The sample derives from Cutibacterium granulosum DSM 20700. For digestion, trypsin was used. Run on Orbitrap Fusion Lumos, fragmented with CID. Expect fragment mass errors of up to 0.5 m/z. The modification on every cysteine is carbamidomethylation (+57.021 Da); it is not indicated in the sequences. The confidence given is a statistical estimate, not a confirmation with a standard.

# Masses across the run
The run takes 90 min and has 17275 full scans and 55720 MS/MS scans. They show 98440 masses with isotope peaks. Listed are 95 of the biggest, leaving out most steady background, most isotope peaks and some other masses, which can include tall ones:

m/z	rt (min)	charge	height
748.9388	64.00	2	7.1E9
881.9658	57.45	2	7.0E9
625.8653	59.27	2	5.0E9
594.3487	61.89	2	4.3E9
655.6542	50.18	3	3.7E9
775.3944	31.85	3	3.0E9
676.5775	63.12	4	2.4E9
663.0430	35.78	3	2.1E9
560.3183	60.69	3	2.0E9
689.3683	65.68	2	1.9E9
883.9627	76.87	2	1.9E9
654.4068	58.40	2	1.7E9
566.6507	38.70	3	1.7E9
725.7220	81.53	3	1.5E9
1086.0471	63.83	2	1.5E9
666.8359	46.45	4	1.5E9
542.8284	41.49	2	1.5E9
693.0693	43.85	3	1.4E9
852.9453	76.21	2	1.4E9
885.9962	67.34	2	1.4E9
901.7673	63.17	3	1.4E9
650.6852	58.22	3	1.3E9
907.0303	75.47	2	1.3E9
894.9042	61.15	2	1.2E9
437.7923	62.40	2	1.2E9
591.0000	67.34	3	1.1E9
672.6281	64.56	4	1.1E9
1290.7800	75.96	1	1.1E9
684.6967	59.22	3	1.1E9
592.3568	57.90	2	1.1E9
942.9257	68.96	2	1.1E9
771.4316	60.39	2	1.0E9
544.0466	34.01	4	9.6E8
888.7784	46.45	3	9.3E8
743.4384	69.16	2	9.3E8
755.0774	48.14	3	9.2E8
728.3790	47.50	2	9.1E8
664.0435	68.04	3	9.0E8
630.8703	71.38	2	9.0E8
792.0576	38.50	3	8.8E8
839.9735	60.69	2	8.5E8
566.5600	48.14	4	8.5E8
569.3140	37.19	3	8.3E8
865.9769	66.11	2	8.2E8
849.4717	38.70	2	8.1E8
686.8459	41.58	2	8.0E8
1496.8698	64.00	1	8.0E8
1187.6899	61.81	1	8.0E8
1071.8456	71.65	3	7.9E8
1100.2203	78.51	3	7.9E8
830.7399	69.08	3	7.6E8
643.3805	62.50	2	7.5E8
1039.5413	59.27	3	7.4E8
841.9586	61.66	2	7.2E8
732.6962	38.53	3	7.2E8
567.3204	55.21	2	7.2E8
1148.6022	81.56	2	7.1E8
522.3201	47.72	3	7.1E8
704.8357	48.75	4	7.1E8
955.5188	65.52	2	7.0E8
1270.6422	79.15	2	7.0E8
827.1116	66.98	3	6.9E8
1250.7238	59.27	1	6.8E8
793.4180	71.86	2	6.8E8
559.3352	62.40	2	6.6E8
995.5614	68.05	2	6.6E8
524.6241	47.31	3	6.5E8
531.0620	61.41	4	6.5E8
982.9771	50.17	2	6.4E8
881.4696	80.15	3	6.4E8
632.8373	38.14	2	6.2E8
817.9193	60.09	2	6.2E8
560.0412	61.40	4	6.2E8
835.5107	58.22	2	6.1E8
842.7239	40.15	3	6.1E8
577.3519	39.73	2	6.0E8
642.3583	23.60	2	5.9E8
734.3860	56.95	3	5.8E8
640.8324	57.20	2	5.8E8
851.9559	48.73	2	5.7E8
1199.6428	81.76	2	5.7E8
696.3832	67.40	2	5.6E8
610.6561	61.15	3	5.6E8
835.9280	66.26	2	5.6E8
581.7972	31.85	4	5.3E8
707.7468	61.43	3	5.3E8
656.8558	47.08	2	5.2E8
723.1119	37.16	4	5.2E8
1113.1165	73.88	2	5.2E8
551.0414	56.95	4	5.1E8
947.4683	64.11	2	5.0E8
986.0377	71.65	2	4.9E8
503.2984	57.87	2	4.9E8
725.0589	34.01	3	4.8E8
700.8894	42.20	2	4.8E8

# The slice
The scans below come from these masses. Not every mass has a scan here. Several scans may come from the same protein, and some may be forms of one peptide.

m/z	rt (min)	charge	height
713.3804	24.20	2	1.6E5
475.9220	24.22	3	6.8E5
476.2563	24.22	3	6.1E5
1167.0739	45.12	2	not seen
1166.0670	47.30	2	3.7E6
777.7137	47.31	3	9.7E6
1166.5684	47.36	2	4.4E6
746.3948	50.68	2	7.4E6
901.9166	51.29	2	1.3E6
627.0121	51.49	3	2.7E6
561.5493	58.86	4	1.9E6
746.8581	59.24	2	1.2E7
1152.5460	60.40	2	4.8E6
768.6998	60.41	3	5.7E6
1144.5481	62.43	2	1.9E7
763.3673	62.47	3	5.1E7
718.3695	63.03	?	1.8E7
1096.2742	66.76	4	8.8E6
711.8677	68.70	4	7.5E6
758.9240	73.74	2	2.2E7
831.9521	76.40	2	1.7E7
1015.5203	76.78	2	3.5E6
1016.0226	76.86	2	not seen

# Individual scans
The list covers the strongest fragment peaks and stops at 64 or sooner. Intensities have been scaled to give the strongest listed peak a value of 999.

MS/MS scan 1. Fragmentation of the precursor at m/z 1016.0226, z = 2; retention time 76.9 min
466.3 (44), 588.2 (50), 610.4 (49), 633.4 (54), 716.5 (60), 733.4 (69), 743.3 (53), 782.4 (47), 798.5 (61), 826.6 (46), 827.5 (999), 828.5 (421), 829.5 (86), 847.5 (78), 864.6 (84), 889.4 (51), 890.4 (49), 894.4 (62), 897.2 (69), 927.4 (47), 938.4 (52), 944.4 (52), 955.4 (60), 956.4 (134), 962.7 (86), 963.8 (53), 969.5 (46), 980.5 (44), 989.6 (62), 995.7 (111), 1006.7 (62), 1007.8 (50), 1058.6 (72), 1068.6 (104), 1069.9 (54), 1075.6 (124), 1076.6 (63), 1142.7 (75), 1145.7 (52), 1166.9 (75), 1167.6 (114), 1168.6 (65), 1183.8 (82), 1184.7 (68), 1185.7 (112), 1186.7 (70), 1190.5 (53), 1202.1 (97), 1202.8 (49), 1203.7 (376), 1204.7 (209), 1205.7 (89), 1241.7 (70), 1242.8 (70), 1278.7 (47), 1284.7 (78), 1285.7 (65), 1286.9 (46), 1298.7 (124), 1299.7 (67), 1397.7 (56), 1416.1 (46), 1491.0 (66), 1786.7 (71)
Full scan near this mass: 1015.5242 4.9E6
Rank 1: FEWGLLTDIQPPDLETR with an M+1 precursor, 0.90
Protein: Chromosomal replication initiator protein DnaA (dnaA, U1F0G4)
Peak identities: 827.5 y7; 828.5 y7 isotope; 847.5 b7; 938.4 y8-NH3; 1006.7 p-H2O++; 1058.6 b9-NH3; 1068.6 y9; 1075.6 b9; 1076.6 b9 isotope; 1183.8 y10; 1184.7 y10 isotope; 1185.7 b10-H2O; 1203.7 b10; 1204.7 b10 isotope; 1284.7 y11; 1285.7 y11 isotope

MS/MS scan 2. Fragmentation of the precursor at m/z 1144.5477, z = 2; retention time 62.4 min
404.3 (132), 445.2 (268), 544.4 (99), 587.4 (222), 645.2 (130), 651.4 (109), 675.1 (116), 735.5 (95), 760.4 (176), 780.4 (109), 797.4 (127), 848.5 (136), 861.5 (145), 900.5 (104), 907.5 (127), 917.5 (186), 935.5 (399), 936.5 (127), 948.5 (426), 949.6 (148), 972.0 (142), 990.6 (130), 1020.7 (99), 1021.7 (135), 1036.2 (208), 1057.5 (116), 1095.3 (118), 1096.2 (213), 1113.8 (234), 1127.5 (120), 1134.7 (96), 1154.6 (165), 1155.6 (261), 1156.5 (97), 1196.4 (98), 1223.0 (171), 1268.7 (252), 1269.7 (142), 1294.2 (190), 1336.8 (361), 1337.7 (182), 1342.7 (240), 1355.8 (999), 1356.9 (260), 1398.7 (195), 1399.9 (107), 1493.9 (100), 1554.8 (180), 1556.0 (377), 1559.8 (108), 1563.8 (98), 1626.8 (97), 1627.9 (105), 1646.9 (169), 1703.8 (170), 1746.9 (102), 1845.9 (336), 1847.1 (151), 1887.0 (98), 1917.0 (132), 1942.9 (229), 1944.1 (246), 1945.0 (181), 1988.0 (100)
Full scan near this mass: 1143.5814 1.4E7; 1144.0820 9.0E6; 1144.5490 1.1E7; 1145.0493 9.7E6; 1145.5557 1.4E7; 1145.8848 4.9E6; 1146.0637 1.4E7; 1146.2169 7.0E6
Rank 1: SMKPGYAGVENPLFFMDQTR, 0.90
Protein: NAD(P) transhydrogenase subunit beta (pntB, U1EVK0)
Peak identities: 404.3 y3; 735.5 b7; 780.4 y6-NH3; 797.4 y6; 1057.5 y8; 1134.7 b11; 1154.6 y9; 1268.7 y10; 1269.7 y10 isotope

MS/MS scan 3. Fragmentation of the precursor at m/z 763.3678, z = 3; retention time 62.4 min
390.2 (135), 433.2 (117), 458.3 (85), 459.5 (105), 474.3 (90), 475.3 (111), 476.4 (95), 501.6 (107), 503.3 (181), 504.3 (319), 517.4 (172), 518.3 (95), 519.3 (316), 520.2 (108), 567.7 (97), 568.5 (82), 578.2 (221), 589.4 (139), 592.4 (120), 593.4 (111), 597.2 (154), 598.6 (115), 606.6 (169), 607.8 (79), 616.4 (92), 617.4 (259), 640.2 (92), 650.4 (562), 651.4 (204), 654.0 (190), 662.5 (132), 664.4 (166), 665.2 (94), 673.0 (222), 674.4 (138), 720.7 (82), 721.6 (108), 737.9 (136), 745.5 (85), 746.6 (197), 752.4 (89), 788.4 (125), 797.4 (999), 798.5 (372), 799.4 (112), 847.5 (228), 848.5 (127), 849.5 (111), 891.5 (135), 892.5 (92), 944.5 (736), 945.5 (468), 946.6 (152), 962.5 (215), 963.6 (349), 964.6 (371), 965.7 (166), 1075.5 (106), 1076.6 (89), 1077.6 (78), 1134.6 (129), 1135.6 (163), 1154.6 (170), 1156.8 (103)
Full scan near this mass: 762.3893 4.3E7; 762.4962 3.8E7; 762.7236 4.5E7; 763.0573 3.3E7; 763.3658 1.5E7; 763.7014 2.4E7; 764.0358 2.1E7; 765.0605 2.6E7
The same neutral mass as scan 2, at another charge and at about the same time. The peaks in common include that scan's b11, y6 and y9.
Rank 1: SMKPGYAGVENPLFFMDQTR, 0.90
Protein: NAD(P) transhydrogenase subunit beta (pntB, U1EVK0)
Peak identities: 519.3 y4; 520.2 y4 isotope; 567.7 b11++; 616.4 b12++; 650.4 y5; 651.4 y5 isotope; 664.4 b6; 665.2 b6 isotope; 673.0 b13++; 746.6 b14++; 797.4 y6; 798.5 y6 isotope; 891.5 b9; 892.5 b9 isotope; 944.5 y7; 945.5 y7 isotope; 1134.6 b11; 1154.6 y9

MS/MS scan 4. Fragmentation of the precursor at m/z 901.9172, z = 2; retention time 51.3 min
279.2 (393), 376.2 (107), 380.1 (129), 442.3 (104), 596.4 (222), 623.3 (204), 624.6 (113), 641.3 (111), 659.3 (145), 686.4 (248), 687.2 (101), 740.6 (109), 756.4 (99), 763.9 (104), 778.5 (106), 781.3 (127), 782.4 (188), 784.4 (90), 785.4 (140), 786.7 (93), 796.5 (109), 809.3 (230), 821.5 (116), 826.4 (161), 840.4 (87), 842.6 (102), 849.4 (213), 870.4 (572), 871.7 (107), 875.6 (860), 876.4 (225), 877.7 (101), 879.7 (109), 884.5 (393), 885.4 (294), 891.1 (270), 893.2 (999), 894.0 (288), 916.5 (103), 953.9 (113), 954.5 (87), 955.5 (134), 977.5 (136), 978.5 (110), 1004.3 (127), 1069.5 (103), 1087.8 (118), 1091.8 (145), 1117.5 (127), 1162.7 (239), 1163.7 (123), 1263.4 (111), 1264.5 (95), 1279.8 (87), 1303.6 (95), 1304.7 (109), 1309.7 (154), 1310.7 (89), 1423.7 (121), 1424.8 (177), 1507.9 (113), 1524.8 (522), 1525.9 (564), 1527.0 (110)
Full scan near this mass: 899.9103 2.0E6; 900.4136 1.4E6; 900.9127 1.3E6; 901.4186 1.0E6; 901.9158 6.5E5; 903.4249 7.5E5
Rank 1: not identified

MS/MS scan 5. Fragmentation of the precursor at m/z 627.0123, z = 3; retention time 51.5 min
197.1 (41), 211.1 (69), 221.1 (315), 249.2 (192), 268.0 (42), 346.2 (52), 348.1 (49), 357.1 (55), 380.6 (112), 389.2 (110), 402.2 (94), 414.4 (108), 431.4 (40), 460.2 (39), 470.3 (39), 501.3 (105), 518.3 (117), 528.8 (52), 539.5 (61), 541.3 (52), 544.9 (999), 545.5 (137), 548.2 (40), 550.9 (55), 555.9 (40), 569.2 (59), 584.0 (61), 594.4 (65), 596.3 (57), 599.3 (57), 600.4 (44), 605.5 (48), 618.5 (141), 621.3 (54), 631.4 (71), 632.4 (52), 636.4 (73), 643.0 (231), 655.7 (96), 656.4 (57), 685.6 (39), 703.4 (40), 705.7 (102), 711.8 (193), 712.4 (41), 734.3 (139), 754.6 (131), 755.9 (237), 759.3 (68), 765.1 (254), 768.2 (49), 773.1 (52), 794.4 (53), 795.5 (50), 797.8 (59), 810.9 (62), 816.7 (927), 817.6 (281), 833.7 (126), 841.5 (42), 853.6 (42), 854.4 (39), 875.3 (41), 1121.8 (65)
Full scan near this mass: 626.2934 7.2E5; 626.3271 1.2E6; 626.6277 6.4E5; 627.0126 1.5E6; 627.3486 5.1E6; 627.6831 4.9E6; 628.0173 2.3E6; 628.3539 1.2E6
Rank 1: LTAQGVDVQFAIHPVAGR, 0.90
Protein: NAD(P) transhydrogenase subunit beta (pntB, U1EVK0)
Peak identities: 197.1 b2-H2O; 402.2 y4; 414.4 b4; 548.2 y10++; 618.5 y6-H2O; 636.4 y6; 655.7 y12++

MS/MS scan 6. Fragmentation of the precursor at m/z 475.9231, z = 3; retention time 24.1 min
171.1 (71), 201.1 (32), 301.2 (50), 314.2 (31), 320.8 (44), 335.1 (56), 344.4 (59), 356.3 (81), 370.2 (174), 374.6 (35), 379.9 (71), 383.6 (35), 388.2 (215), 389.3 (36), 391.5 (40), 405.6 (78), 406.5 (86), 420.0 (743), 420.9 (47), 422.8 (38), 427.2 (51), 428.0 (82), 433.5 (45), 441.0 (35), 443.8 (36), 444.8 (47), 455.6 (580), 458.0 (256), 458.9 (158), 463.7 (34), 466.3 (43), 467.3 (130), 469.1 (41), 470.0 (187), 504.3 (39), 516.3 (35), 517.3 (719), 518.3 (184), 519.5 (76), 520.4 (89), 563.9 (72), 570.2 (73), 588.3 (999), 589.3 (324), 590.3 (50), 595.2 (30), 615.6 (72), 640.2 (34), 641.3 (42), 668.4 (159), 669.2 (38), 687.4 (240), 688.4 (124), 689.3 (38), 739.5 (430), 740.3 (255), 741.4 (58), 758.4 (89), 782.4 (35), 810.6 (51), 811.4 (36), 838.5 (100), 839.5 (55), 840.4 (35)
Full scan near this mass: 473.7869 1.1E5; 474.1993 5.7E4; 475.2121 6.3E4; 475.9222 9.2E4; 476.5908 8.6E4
Rank 1: FAHAAAVAVAESPGK, 0.99
Protein: Chromosomal replication initiator protein DnaA (dnaA, U1F0G4)
Peak identities: 301.2 y3; 344.4 y7++; 356.3 b3; 370.2 b8++ or y4-H2O; 379.9 y8++; 388.2 y4; 389.3 y4 isotope; 420.0 b9++; 455.6 b10++; 470.0 p-H2O+++; 517.3 y5; 518.3 y5 isotope; 588.3 y6; 589.3 y6 isotope; 668.4 b7; 669.2 b7 isotope; 687.4 y7; 688.4 y7 isotope; 739.5 b8; 740.3 b8 isotope; 758.4 y8; 838.5 b9; 839.5 b9 isotope

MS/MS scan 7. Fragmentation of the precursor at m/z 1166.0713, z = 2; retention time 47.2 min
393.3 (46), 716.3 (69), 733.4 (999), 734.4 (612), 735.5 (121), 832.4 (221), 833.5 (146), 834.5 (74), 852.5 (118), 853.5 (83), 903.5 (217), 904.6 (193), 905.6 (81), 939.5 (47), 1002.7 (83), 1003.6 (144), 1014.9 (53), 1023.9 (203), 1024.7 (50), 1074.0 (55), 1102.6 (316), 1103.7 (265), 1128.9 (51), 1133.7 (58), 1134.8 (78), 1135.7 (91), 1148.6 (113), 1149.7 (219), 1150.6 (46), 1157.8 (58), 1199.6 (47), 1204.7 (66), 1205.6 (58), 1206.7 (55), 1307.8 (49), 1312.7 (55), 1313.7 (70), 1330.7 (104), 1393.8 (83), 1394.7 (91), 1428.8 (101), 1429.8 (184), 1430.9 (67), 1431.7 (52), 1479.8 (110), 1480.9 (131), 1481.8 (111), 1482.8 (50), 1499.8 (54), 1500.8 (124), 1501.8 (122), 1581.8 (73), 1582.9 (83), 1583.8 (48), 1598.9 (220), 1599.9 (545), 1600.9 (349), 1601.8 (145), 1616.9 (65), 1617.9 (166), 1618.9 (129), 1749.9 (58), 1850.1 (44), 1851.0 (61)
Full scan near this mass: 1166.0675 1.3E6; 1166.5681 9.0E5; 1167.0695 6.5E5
Rank 1: NATPVTMHSSTAMVAVPNEFAR, 0.99
Protein: Chromosomal replication initiator protein DnaA (dnaA, U1F0G4)
Peak identities: 393.3 y3; 716.3 y6-NH3; 733.4 y6; 734.4 y6 isotope; 832.4 y7; 833.5 y7 isotope; 852.5 b8; 853.5 b8 isotope; 903.5 y8; 939.5 b9; 1002.7 y9; 1133.7 y10; 1204.7 y11; 1205.6 y11 isotope; 1312.7 b13-NH3; 1428.8 b14; 1479.8 y14; 1499.8 b15; 1581.8 b16-NH3; 1582.9 b16-NH3 isotope; 1598.9 b16; 1599.9 y15-NH3; 1600.9 y15-NH3 isotope; 1616.9 y15

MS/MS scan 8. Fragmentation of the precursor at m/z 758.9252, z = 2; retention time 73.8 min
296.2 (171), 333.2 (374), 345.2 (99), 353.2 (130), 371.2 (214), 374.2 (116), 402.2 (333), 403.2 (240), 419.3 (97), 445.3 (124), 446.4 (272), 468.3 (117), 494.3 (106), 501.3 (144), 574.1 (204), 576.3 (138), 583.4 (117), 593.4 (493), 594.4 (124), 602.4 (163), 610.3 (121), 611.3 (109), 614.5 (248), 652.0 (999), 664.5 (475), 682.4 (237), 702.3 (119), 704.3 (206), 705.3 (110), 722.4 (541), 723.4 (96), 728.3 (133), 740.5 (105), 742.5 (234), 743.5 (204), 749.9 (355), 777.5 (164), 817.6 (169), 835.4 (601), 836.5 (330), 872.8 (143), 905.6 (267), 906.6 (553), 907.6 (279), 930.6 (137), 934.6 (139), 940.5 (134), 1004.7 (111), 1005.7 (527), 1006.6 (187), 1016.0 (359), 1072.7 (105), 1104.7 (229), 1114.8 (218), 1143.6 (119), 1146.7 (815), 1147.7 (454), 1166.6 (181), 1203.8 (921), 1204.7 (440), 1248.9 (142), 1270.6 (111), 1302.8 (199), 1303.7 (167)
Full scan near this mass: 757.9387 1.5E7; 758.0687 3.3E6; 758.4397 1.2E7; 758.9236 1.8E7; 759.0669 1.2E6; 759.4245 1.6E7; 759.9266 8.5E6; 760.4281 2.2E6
Rank 1: LTVGPDVLEFIASR, 0.99
Protein: Chromosomal replication initiator protein DnaA (dnaA, U1F0G4)
Peak identities: 296.2 b3-H2O; 333.2 y3; 353.2 b4-H2O; 371.2 b4; 446.4 y4; 468.3 b5; 574.1 y10++; 583.4 b6; 593.4 y5; 594.4 y5 isotope; 602.4 y11++; 652.0 y12++; 664.5 b7-H2O; 682.4 b7; 722.4 y6; 723.4 y6 isotope; 749.9 p-H2O++; 777.5 b8-H2O; 817.6 y7-H2O; 835.4 y7; 836.5 y7 isotope; 906.6 b9-H2O; 907.6 b9-H2O isotope; 934.6 y8; 1146.7 y10; 1147.7 y10 isotope; 1166.6 b11-H2O; 1203.8 y11; 1204.7 y11 isotope; 1302.8 y12; 1303.7 y12 isotope

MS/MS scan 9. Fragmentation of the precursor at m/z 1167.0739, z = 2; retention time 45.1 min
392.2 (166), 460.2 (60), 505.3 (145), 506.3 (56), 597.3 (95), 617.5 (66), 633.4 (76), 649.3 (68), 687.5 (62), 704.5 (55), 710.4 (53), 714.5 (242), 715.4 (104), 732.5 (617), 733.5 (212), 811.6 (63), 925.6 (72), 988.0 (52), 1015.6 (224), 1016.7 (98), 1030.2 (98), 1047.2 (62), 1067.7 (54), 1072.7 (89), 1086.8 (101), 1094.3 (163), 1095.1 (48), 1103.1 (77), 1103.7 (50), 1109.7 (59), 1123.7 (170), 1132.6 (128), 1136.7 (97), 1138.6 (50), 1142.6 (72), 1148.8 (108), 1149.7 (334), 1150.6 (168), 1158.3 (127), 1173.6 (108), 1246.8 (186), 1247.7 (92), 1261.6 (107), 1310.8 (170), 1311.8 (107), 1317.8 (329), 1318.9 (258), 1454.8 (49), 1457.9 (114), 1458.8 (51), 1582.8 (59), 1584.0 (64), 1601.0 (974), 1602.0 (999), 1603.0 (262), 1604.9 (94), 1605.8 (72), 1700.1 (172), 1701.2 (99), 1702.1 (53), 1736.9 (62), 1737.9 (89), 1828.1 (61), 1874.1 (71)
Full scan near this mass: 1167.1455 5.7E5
Rank 1: IQTQEEFFHTFNTLHNAQK, 0.90
Protein: Chromosomal replication initiator protein DnaA (dnaA, U1F0G4)
Peak identities: 460.2 y4; 597.3 y5; 710.4 y6; 811.6 y7; 925.6 y8; 1030.2 b17++; 1072.7 y9; 1094.3 b18++; 1132.6 a9; 1142.6 b9-H2O; 1158.3 p-H2O++; 1173.6 y10; 1261.6 b10; 1310.8 y11; 1311.8 y11 isotope; 1457.9 y12; 1458.8 y12 isotope; 1604.9 y13; 1736.9 b14; 1874.1 b15

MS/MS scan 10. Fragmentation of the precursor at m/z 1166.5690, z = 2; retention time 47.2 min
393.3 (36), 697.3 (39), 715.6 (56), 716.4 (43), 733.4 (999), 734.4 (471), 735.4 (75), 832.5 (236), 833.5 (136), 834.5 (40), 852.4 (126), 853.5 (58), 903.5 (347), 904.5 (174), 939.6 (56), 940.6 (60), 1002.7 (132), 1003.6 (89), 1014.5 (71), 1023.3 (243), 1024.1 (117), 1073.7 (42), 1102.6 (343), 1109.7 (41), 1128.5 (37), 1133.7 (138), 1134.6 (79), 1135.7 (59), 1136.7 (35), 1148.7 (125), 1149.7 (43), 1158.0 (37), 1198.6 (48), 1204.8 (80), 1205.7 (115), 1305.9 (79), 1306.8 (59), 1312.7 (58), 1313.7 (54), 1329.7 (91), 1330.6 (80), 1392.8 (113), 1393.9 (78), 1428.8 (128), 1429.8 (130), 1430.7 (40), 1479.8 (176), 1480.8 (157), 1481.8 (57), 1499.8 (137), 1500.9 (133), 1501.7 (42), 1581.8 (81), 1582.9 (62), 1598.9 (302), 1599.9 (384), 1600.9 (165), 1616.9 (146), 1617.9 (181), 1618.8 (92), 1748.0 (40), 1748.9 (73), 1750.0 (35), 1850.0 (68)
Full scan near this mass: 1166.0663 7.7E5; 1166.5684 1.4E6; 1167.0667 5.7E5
Rank 1: NATPVTMHSSTAMVAVPNEFAR with an M+1 precursor, 0.90 / NATPVTMHSSTAMVAVPN[+0.9840]EFAR, 0.05
Protein: Chromosomal replication initiator protein DnaA (dnaA, U1F0G4)
Peak identities (first sequence): 393.3 y3; 697.3 b7-H2O; 733.4 y6; 734.4 y6 isotope; 832.5 y7; 833.5 y7 isotope; 852.4 b8; 853.5 b8 isotope; 903.5 y8; 904.5 y8 isotope; 939.6 b9; 1002.7 y9; 1003.6 y9 isotope; 1023.3 y19++; 1073.7 y20++; 1133.7 y10; 1134.6 y10 isotope; 1198.6 b12; 1204.8 y11; 1305.9 y12; 1306.8 y12 isotope; 1312.7 b13-NH3; 1313.7 b13-NH3 isotope; 1329.7 b13; 1330.6 b13 isotope; 1392.8 y13; 1393.9 y13 isotope; 1428.8 b14; 1429.8 b14 isotope; 1479.8 y14; 1480.8 y14 isotope; 1499.8 b15; 1500.9 b15 isotope; 1581.8 b16-NH3; 1582.9 b16-NH3 isotope; 1598.9 b16; 1599.9 y15-NH3; 1600.9 y15-NH3 isotope; 1616.9 y15; 1617.9 y15 isotope; 1748.0 y16

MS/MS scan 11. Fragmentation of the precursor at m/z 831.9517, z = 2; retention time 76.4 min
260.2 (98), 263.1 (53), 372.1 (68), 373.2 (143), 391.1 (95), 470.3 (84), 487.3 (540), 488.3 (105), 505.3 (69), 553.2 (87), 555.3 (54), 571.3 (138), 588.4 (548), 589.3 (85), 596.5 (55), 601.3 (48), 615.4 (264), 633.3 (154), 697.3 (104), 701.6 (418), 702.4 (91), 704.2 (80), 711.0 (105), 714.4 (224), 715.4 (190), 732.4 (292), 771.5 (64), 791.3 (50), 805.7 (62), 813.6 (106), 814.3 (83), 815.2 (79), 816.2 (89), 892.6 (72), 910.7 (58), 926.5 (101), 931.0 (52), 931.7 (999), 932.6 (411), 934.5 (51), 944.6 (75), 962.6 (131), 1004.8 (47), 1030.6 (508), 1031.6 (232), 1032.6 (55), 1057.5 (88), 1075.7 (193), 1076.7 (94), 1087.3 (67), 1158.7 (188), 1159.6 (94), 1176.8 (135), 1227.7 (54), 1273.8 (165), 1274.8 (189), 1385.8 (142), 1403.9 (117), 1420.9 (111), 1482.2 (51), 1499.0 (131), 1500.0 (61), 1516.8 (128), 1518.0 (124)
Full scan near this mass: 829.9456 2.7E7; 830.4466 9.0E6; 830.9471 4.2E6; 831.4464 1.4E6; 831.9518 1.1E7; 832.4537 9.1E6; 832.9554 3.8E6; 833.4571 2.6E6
Rank 1: EIFDQVTELTNLIK, 0.99
Protein: Chromosomal replication initiator protein DnaA (dnaA, U1F0G4)
Peak identities: 260.2 y2; 372.1 b3-H2O; 373.2 y3; 470.3 y4-NH3; 487.3 y4; 488.3 y4 isotope; 505.3 b4; 588.4 y5; 589.3 y5 isotope; 615.4 b5-H2O; 633.3 b5; 701.6 y6; 702.4 y6 isotope; 711.0 y12++; 714.4 b6-H2O; 732.4 b6; 813.6 y7-NH3; 931.7 y8; 932.6 y8 isotope; 934.5 a8; 944.6 b8-H2O; 962.6 b8; 1030.6 y9; 1031.6 y9 isotope; 1057.5 b9-H2O; 1075.7 b9; 1076.7 b9 isotope; 1158.7 y10; 1176.8 b10; 1273.8 y11; 1385.8 b12-H2O; 1403.9 b12; 1420.9 y12; 1499.0 b13-H2O; 1500.0 b13-H2O isotope; 1516.8 b13; 1518.0 b13 isotope

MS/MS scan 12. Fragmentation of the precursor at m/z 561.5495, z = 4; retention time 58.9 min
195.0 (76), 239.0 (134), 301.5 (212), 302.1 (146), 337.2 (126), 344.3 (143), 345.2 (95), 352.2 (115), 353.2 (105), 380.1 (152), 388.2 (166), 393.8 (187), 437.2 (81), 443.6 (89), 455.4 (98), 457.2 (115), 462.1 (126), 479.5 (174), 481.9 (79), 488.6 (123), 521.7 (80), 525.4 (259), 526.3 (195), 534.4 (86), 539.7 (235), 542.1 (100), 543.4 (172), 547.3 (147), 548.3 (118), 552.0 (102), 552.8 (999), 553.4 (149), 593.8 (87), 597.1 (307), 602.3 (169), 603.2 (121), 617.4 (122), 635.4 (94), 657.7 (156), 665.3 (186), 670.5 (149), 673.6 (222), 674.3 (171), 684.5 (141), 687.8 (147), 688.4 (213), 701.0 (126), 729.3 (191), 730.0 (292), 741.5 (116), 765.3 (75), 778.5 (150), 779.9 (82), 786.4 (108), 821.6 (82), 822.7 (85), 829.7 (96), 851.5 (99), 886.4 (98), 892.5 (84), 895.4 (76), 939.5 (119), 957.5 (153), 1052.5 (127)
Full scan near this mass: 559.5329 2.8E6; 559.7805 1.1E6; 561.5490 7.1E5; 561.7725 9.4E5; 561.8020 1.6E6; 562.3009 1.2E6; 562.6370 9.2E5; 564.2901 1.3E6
Rank 1: THLLHAIGSYVLSYYHNVR, 0.99
Protein: Chromosomal replication initiator protein DnaA (dnaA, U1F0G4)
Peak identities: 195.0 y3++; 239.0 b2; 352.2 b3; 388.2 y3; 393.8 b7++; 525.4 y4; 547.3 b10++; 597.1 b11++; 602.3 b5; 657.7 y10++ or b17+++; 673.6 b6; 688.4 y5; 701.0 y11++; 778.5 b14++; 821.6 y14++; 851.5 y6

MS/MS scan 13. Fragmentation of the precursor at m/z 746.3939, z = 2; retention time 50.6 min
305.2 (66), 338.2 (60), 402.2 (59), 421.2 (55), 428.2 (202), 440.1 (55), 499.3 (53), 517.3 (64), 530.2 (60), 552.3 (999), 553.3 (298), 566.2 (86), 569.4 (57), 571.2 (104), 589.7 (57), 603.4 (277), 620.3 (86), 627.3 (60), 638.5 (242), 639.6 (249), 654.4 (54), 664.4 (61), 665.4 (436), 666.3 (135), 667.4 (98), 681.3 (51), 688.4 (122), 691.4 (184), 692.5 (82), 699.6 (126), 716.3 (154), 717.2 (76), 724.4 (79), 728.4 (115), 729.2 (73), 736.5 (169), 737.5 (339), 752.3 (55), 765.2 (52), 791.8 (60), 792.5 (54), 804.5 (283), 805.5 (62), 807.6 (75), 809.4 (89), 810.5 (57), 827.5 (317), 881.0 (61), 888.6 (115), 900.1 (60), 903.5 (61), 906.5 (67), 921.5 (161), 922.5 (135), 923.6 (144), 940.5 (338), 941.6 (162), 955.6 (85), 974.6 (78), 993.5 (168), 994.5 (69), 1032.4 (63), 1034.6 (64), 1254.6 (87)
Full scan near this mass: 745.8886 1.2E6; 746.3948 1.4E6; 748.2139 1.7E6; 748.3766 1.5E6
Rank 1: ASVEAINAALPVEAH, 0.99
Protein: NAD(P) transhydrogenase subunit beta (pntB, U1EVK0)
Peak identities: 338.2 y3-H2O; 552.3 y5; 571.2 b6; 665.4 y6; 666.3 y6 isotope; 736.5 y7; 737.5 p-H2O++; 807.6 y8; 809.4 b9-H2O; 827.5 b9; 903.5 y9-H2O; 921.5 y9; 923.6 b10-NH3; 940.5 b10; 941.6 b10 isotope; 1034.6 y10

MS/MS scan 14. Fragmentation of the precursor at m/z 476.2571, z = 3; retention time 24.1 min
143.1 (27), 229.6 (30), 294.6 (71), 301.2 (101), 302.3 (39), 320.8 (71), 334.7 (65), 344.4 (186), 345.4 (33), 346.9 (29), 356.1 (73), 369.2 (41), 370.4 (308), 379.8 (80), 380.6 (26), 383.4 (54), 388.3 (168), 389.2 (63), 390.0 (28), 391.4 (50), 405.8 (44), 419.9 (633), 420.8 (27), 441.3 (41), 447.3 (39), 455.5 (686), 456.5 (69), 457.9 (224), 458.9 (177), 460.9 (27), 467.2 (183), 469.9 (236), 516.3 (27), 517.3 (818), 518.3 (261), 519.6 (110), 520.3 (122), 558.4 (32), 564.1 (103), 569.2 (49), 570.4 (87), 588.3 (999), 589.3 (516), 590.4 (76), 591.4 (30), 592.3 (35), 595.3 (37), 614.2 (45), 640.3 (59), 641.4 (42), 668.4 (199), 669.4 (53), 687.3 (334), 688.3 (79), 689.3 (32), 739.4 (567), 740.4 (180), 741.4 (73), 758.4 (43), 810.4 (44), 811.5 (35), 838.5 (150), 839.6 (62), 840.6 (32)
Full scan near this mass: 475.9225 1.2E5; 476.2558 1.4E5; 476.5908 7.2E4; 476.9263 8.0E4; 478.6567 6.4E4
Rank 1: FAHAAAVAVAESPGK with an M+1 precursor, 0.99
Protein: Chromosomal replication initiator protein DnaA (dnaA, U1F0G4)
Peak identities: 301.2 y3; 334.7 b7++; 344.4 y7++; 356.1 b3; 370.4 b8++; 379.8 y8++; 388.3 y4; 389.2 y4 isotope; 419.9 b9++; 455.5 b10++; 469.9 p-H2O+++; 517.3 y5; 518.3 y5 isotope; 519.6 b11++; 570.4 y6-H2O; 588.3 y6; 589.3 y6 isotope; 668.4 b7; 687.3 y7; 688.3 y7 isotope; 739.4 b8; 740.4 b8 isotope; 758.4 y8; 838.5 b9; 839.6 b9 isotope

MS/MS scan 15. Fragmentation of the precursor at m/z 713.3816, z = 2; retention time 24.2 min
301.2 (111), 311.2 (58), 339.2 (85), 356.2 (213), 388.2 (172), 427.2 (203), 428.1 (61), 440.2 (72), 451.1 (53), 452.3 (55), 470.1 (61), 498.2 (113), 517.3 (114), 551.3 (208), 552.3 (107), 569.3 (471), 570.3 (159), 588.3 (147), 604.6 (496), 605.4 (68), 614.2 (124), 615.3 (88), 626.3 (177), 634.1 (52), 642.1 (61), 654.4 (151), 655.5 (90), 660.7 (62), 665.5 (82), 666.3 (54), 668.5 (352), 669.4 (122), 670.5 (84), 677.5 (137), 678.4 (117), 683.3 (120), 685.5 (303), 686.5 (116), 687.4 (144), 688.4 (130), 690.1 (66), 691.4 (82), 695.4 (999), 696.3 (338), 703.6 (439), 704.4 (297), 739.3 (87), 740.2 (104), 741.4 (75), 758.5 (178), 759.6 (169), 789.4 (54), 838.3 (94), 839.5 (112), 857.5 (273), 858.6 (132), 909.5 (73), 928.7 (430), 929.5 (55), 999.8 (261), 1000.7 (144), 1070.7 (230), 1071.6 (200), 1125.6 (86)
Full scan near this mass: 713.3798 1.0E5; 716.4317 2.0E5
The same neutral mass as scan 6, in a different charge state and at about the same time. Shared peaks include that scan's b8, b9, y3, y4, y5, y6, y7 and y8.
Rank 1: FAHAAAVAVAESPGK, 0.99
Protein: Chromosomal replication initiator protein DnaA (dnaA, U1F0G4)
Peak identities: 301.2 y3; 356.2 b3; 388.2 y4; 427.2 b4; 428.1 b4 isotope; 470.1 a5; 498.2 b5; 517.3 y5; 551.3 b6-H2O; 569.3 b6; 570.3 b6 isotope; 588.3 y6; 604.6 y13++; 668.5 b7; 669.4 b7 isotope; 687.4 y7; 739.3 b8; 758.5 y8; 838.3 b9; 857.5 y9; 858.6 y9 isotope; 909.5 b10; 928.7 y10; 929.5 y10 isotope; 999.8 y11; 1000.7 y11 isotope; 1070.7 y12; 1125.6 b12

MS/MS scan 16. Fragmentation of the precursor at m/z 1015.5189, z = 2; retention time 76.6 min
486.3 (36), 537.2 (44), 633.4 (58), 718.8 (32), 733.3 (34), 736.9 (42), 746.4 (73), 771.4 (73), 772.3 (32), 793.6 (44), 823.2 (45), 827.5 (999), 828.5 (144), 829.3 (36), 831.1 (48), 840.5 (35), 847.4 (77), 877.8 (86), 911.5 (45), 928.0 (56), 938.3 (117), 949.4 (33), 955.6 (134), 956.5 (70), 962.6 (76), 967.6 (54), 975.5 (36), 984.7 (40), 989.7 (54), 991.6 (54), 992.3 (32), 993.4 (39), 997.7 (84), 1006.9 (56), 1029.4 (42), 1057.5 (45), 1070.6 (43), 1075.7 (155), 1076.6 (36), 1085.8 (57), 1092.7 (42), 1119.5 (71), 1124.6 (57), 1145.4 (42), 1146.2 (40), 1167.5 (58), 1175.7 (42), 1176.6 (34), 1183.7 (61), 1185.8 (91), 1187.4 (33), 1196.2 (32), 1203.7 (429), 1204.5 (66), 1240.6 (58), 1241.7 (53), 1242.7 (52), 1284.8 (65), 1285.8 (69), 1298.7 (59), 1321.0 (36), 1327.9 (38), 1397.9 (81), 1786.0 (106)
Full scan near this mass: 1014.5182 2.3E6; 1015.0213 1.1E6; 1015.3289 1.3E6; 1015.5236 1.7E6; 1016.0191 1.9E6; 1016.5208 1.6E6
Rank 1: FEWGLLTDIQPPDLETR, 0.99
Protein: Chromosomal replication initiator protein DnaA (dnaA, U1F0G4)
Peak identities: 746.4 b6; 827.5 y7; 828.5 y7 isotope; 877.8 y15++; 955.6 y8; 956.5 y8 isotope; 962.6 b8; 1075.7 b9; 1076.6 b9 isotope; 1175.7 a10; 1183.7 y10; 1185.8 b10-H2O; 1203.7 b10; 1204.5 b10 isotope; 1284.8 y11; 1397.9 y12 or b12

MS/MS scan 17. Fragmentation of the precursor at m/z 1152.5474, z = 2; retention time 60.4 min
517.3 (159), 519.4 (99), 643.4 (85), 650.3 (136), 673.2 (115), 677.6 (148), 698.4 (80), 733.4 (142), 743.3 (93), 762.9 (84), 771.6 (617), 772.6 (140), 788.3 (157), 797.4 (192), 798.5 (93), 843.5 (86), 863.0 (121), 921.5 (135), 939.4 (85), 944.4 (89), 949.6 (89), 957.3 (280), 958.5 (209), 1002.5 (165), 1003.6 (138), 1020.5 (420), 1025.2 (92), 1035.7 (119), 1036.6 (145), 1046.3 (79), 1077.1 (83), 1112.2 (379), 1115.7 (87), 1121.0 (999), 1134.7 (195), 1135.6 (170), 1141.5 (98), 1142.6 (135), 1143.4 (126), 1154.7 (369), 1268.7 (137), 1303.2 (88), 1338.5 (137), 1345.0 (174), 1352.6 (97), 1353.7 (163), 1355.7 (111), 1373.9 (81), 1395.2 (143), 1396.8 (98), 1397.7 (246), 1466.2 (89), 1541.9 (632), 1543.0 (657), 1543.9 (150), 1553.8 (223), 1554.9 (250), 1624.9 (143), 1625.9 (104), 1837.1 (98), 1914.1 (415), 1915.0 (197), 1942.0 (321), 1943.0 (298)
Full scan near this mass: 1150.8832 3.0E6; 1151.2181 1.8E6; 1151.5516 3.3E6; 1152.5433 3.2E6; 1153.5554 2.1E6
Compared with scan 3, the neutral mass is about 16.00 Da heavier. Shared peaks include that scan's y4, y5, y6, y7 and y9.
Rank 1: SM[+15.9949]KPGYAGVENPLFFMDQTR, 0.99
Protein: NAD(P) transhydrogenase subunit beta (pntB, U1EVK0)
Peak identities: 517.3 b5; 519.4 y4; 650.3 y5; 733.4 b7-H2O; 797.4 y6; 798.5 y6 isotope; 944.4 y7; 1035.7 y18++; 1036.6 b10; 1154.7 y9; 1268.7 y10; 1397.7 y11; 1553.8 y13; 1554.9 y13 isotope; 1624.9 y14; 1625.9 y14 isotope; 1942.0 y17; 1943.0 y17 isotope

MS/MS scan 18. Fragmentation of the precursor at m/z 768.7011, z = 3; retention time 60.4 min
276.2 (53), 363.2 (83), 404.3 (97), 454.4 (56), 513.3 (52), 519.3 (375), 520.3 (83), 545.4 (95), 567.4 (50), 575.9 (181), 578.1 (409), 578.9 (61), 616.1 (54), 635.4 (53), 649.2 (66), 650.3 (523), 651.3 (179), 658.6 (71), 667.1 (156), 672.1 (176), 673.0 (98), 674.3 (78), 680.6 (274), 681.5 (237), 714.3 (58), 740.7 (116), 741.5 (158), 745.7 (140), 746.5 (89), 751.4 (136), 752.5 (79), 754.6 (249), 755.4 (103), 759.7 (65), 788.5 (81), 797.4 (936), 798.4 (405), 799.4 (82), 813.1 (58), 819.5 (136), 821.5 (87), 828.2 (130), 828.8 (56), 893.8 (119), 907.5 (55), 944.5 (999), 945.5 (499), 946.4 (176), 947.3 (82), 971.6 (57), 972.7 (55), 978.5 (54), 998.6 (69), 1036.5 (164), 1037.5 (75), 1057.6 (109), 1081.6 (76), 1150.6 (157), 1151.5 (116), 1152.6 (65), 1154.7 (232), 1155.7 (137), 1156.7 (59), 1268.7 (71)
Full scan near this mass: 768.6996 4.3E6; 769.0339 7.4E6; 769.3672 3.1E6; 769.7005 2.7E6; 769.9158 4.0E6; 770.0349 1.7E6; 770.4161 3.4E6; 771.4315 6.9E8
Same neutral mass as scan 17, at another charge and at about the same time. Shared peaks include that scan's b10, y4, y5, y6, y7, y9 and y10.
Rank 1: SM[+15.9949]KPGYAGVENPLFFMDQTR, 0.99
Protein: NAD(P) transhydrogenase subunit beta (pntB, U1EVK0)
Peak identities: 276.2 y2; 363.2 b3; 404.3 y3; 454.4 b9++; 519.3 y4; 520.3 y4 isotope; 575.9 b11++; 578.1 y9++; 650.3 y5; 651.3 y5 isotope; 672.1 b13-H2O++; 751.4 b7; 752.5 b7 isotope; 754.6 b14++; 797.4 y6; 798.4 y6 isotope; 813.1 y14++; 828.2 b15++; 893.8 b16++; 907.5 b9; 944.5 y7; 945.5 y7 isotope; 971.6 y17++; 1036.5 b10; 1037.5 b10 isotope; 1057.6 y8; 1150.6 b11; 1151.5 b11 isotope; 1154.7 y9; 1155.7 y9 isotope; 1268.7 y10

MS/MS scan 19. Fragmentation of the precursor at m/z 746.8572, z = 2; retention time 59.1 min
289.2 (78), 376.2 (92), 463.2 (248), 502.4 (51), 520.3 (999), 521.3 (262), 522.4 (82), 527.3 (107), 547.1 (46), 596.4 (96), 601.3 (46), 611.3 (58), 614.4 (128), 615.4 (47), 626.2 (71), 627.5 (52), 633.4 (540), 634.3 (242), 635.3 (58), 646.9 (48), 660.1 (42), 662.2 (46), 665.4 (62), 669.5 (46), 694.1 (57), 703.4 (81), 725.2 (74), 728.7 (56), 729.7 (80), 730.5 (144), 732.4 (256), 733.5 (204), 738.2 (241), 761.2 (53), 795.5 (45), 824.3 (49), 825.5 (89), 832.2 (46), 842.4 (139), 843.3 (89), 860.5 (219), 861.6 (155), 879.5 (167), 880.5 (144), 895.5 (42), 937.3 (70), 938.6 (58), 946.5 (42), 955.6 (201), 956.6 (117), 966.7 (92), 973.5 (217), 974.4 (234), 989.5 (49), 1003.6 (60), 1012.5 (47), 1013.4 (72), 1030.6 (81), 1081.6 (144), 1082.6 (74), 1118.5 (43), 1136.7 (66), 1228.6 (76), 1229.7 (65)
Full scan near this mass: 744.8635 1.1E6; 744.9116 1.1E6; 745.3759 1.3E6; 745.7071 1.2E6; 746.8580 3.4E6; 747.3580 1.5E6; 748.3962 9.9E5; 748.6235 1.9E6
Rank 1: YTFDSFVIGSSNR, 0.99
Protein: Chromosomal replication initiator protein DnaA (dnaA, U1F0G4)
Peak identities: 289.2 y2; 376.2 y3; 463.2 y4; 502.4 y5-H2O; 520.3 y5; 521.3 y5 isotope; 527.3 b4; 596.4 b5-H2O; 633.4 y6; 634.3 y6 isotope; 665.4 y12++; 732.4 y7; 738.2 p-H2O++; 842.4 b7-H2O; 843.3 b7-H2O isotope; 860.5 b7; 861.6 b7 isotope; 879.5 y8; 955.6 b8-H2O; 956.6 b8-H2O isotope; 973.5 b8; 1012.5 b9-H2O; 1030.6 b9; 1081.6 y10; 1082.6 y10 isotope; 1228.6 y11; 1229.7 y11 isotope

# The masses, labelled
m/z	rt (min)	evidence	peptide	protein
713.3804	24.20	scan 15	FAHAAAVAVAESPGK	dnaA
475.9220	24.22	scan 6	FAHAAAVAVAESPGK	dnaA
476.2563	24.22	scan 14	FAHAAAVAVAESPGK with an M+1 precursor	dnaA
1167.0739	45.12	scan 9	IQTQEEFFHTFNTLHNAQK	dnaA
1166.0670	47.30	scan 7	NATPVTMHSSTAMVAVPNEFAR	dnaA
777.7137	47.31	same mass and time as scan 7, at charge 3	NATPVTMHSSTAMVAVPNEFAR	dnaA
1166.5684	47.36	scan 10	NATPVTMHSSTAMVAVPNEFAR with an M+1 precursor	dnaA
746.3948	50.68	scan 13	ASVEAINAALPVEAH	pntB
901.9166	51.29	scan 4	no label	-
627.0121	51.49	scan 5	LTAQGVDVQFAIHPVAGR	pntB
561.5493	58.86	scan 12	THLLHAIGSYVLSYYHNVR	dnaA
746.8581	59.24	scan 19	YTFDSFVIGSSNR	dnaA
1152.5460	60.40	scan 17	SM[+15.9949]KPGYAGVENPLFFMDQTR	pntB
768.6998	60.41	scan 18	SM[+15.9949]KPGYAGVENPLFFMDQTR	pntB
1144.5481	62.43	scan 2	SMKPGYAGVENPLFFMDQTR	pntB
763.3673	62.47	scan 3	SMKPGYAGVENPLFFMDQTR	pntB
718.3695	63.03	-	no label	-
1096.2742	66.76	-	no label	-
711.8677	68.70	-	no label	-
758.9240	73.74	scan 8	LTVGPDVLEFIASR	dnaA
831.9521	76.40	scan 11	EIFDQVTELTNLIK	dnaA
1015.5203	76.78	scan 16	FEWGLLTDIQPPDLETR	dnaA
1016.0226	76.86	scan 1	FEWGLLTDIQPPDLETR with an M+1 precursor	dnaA

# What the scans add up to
- Scans 1, 6, 7, 8, 9, 10, 11, 12, 14, 15, 16 and 19: 8 peptides of Chromosomal replication initiator protein DnaA (dnaA, U1F0G4). These scans cover residues 78-99, 188-215, 231-249, 296-314, 338-354, 367-380 and 506-519 of its 521 residues.
- Scans 2, 3, 5, 13, 17 and 18: 3 peptides of NAD(P) transhydrogenase subunit beta (pntB, U1EVK0). These scans cover residues 336-353, 428-447 and 455-469 of its 469 residues.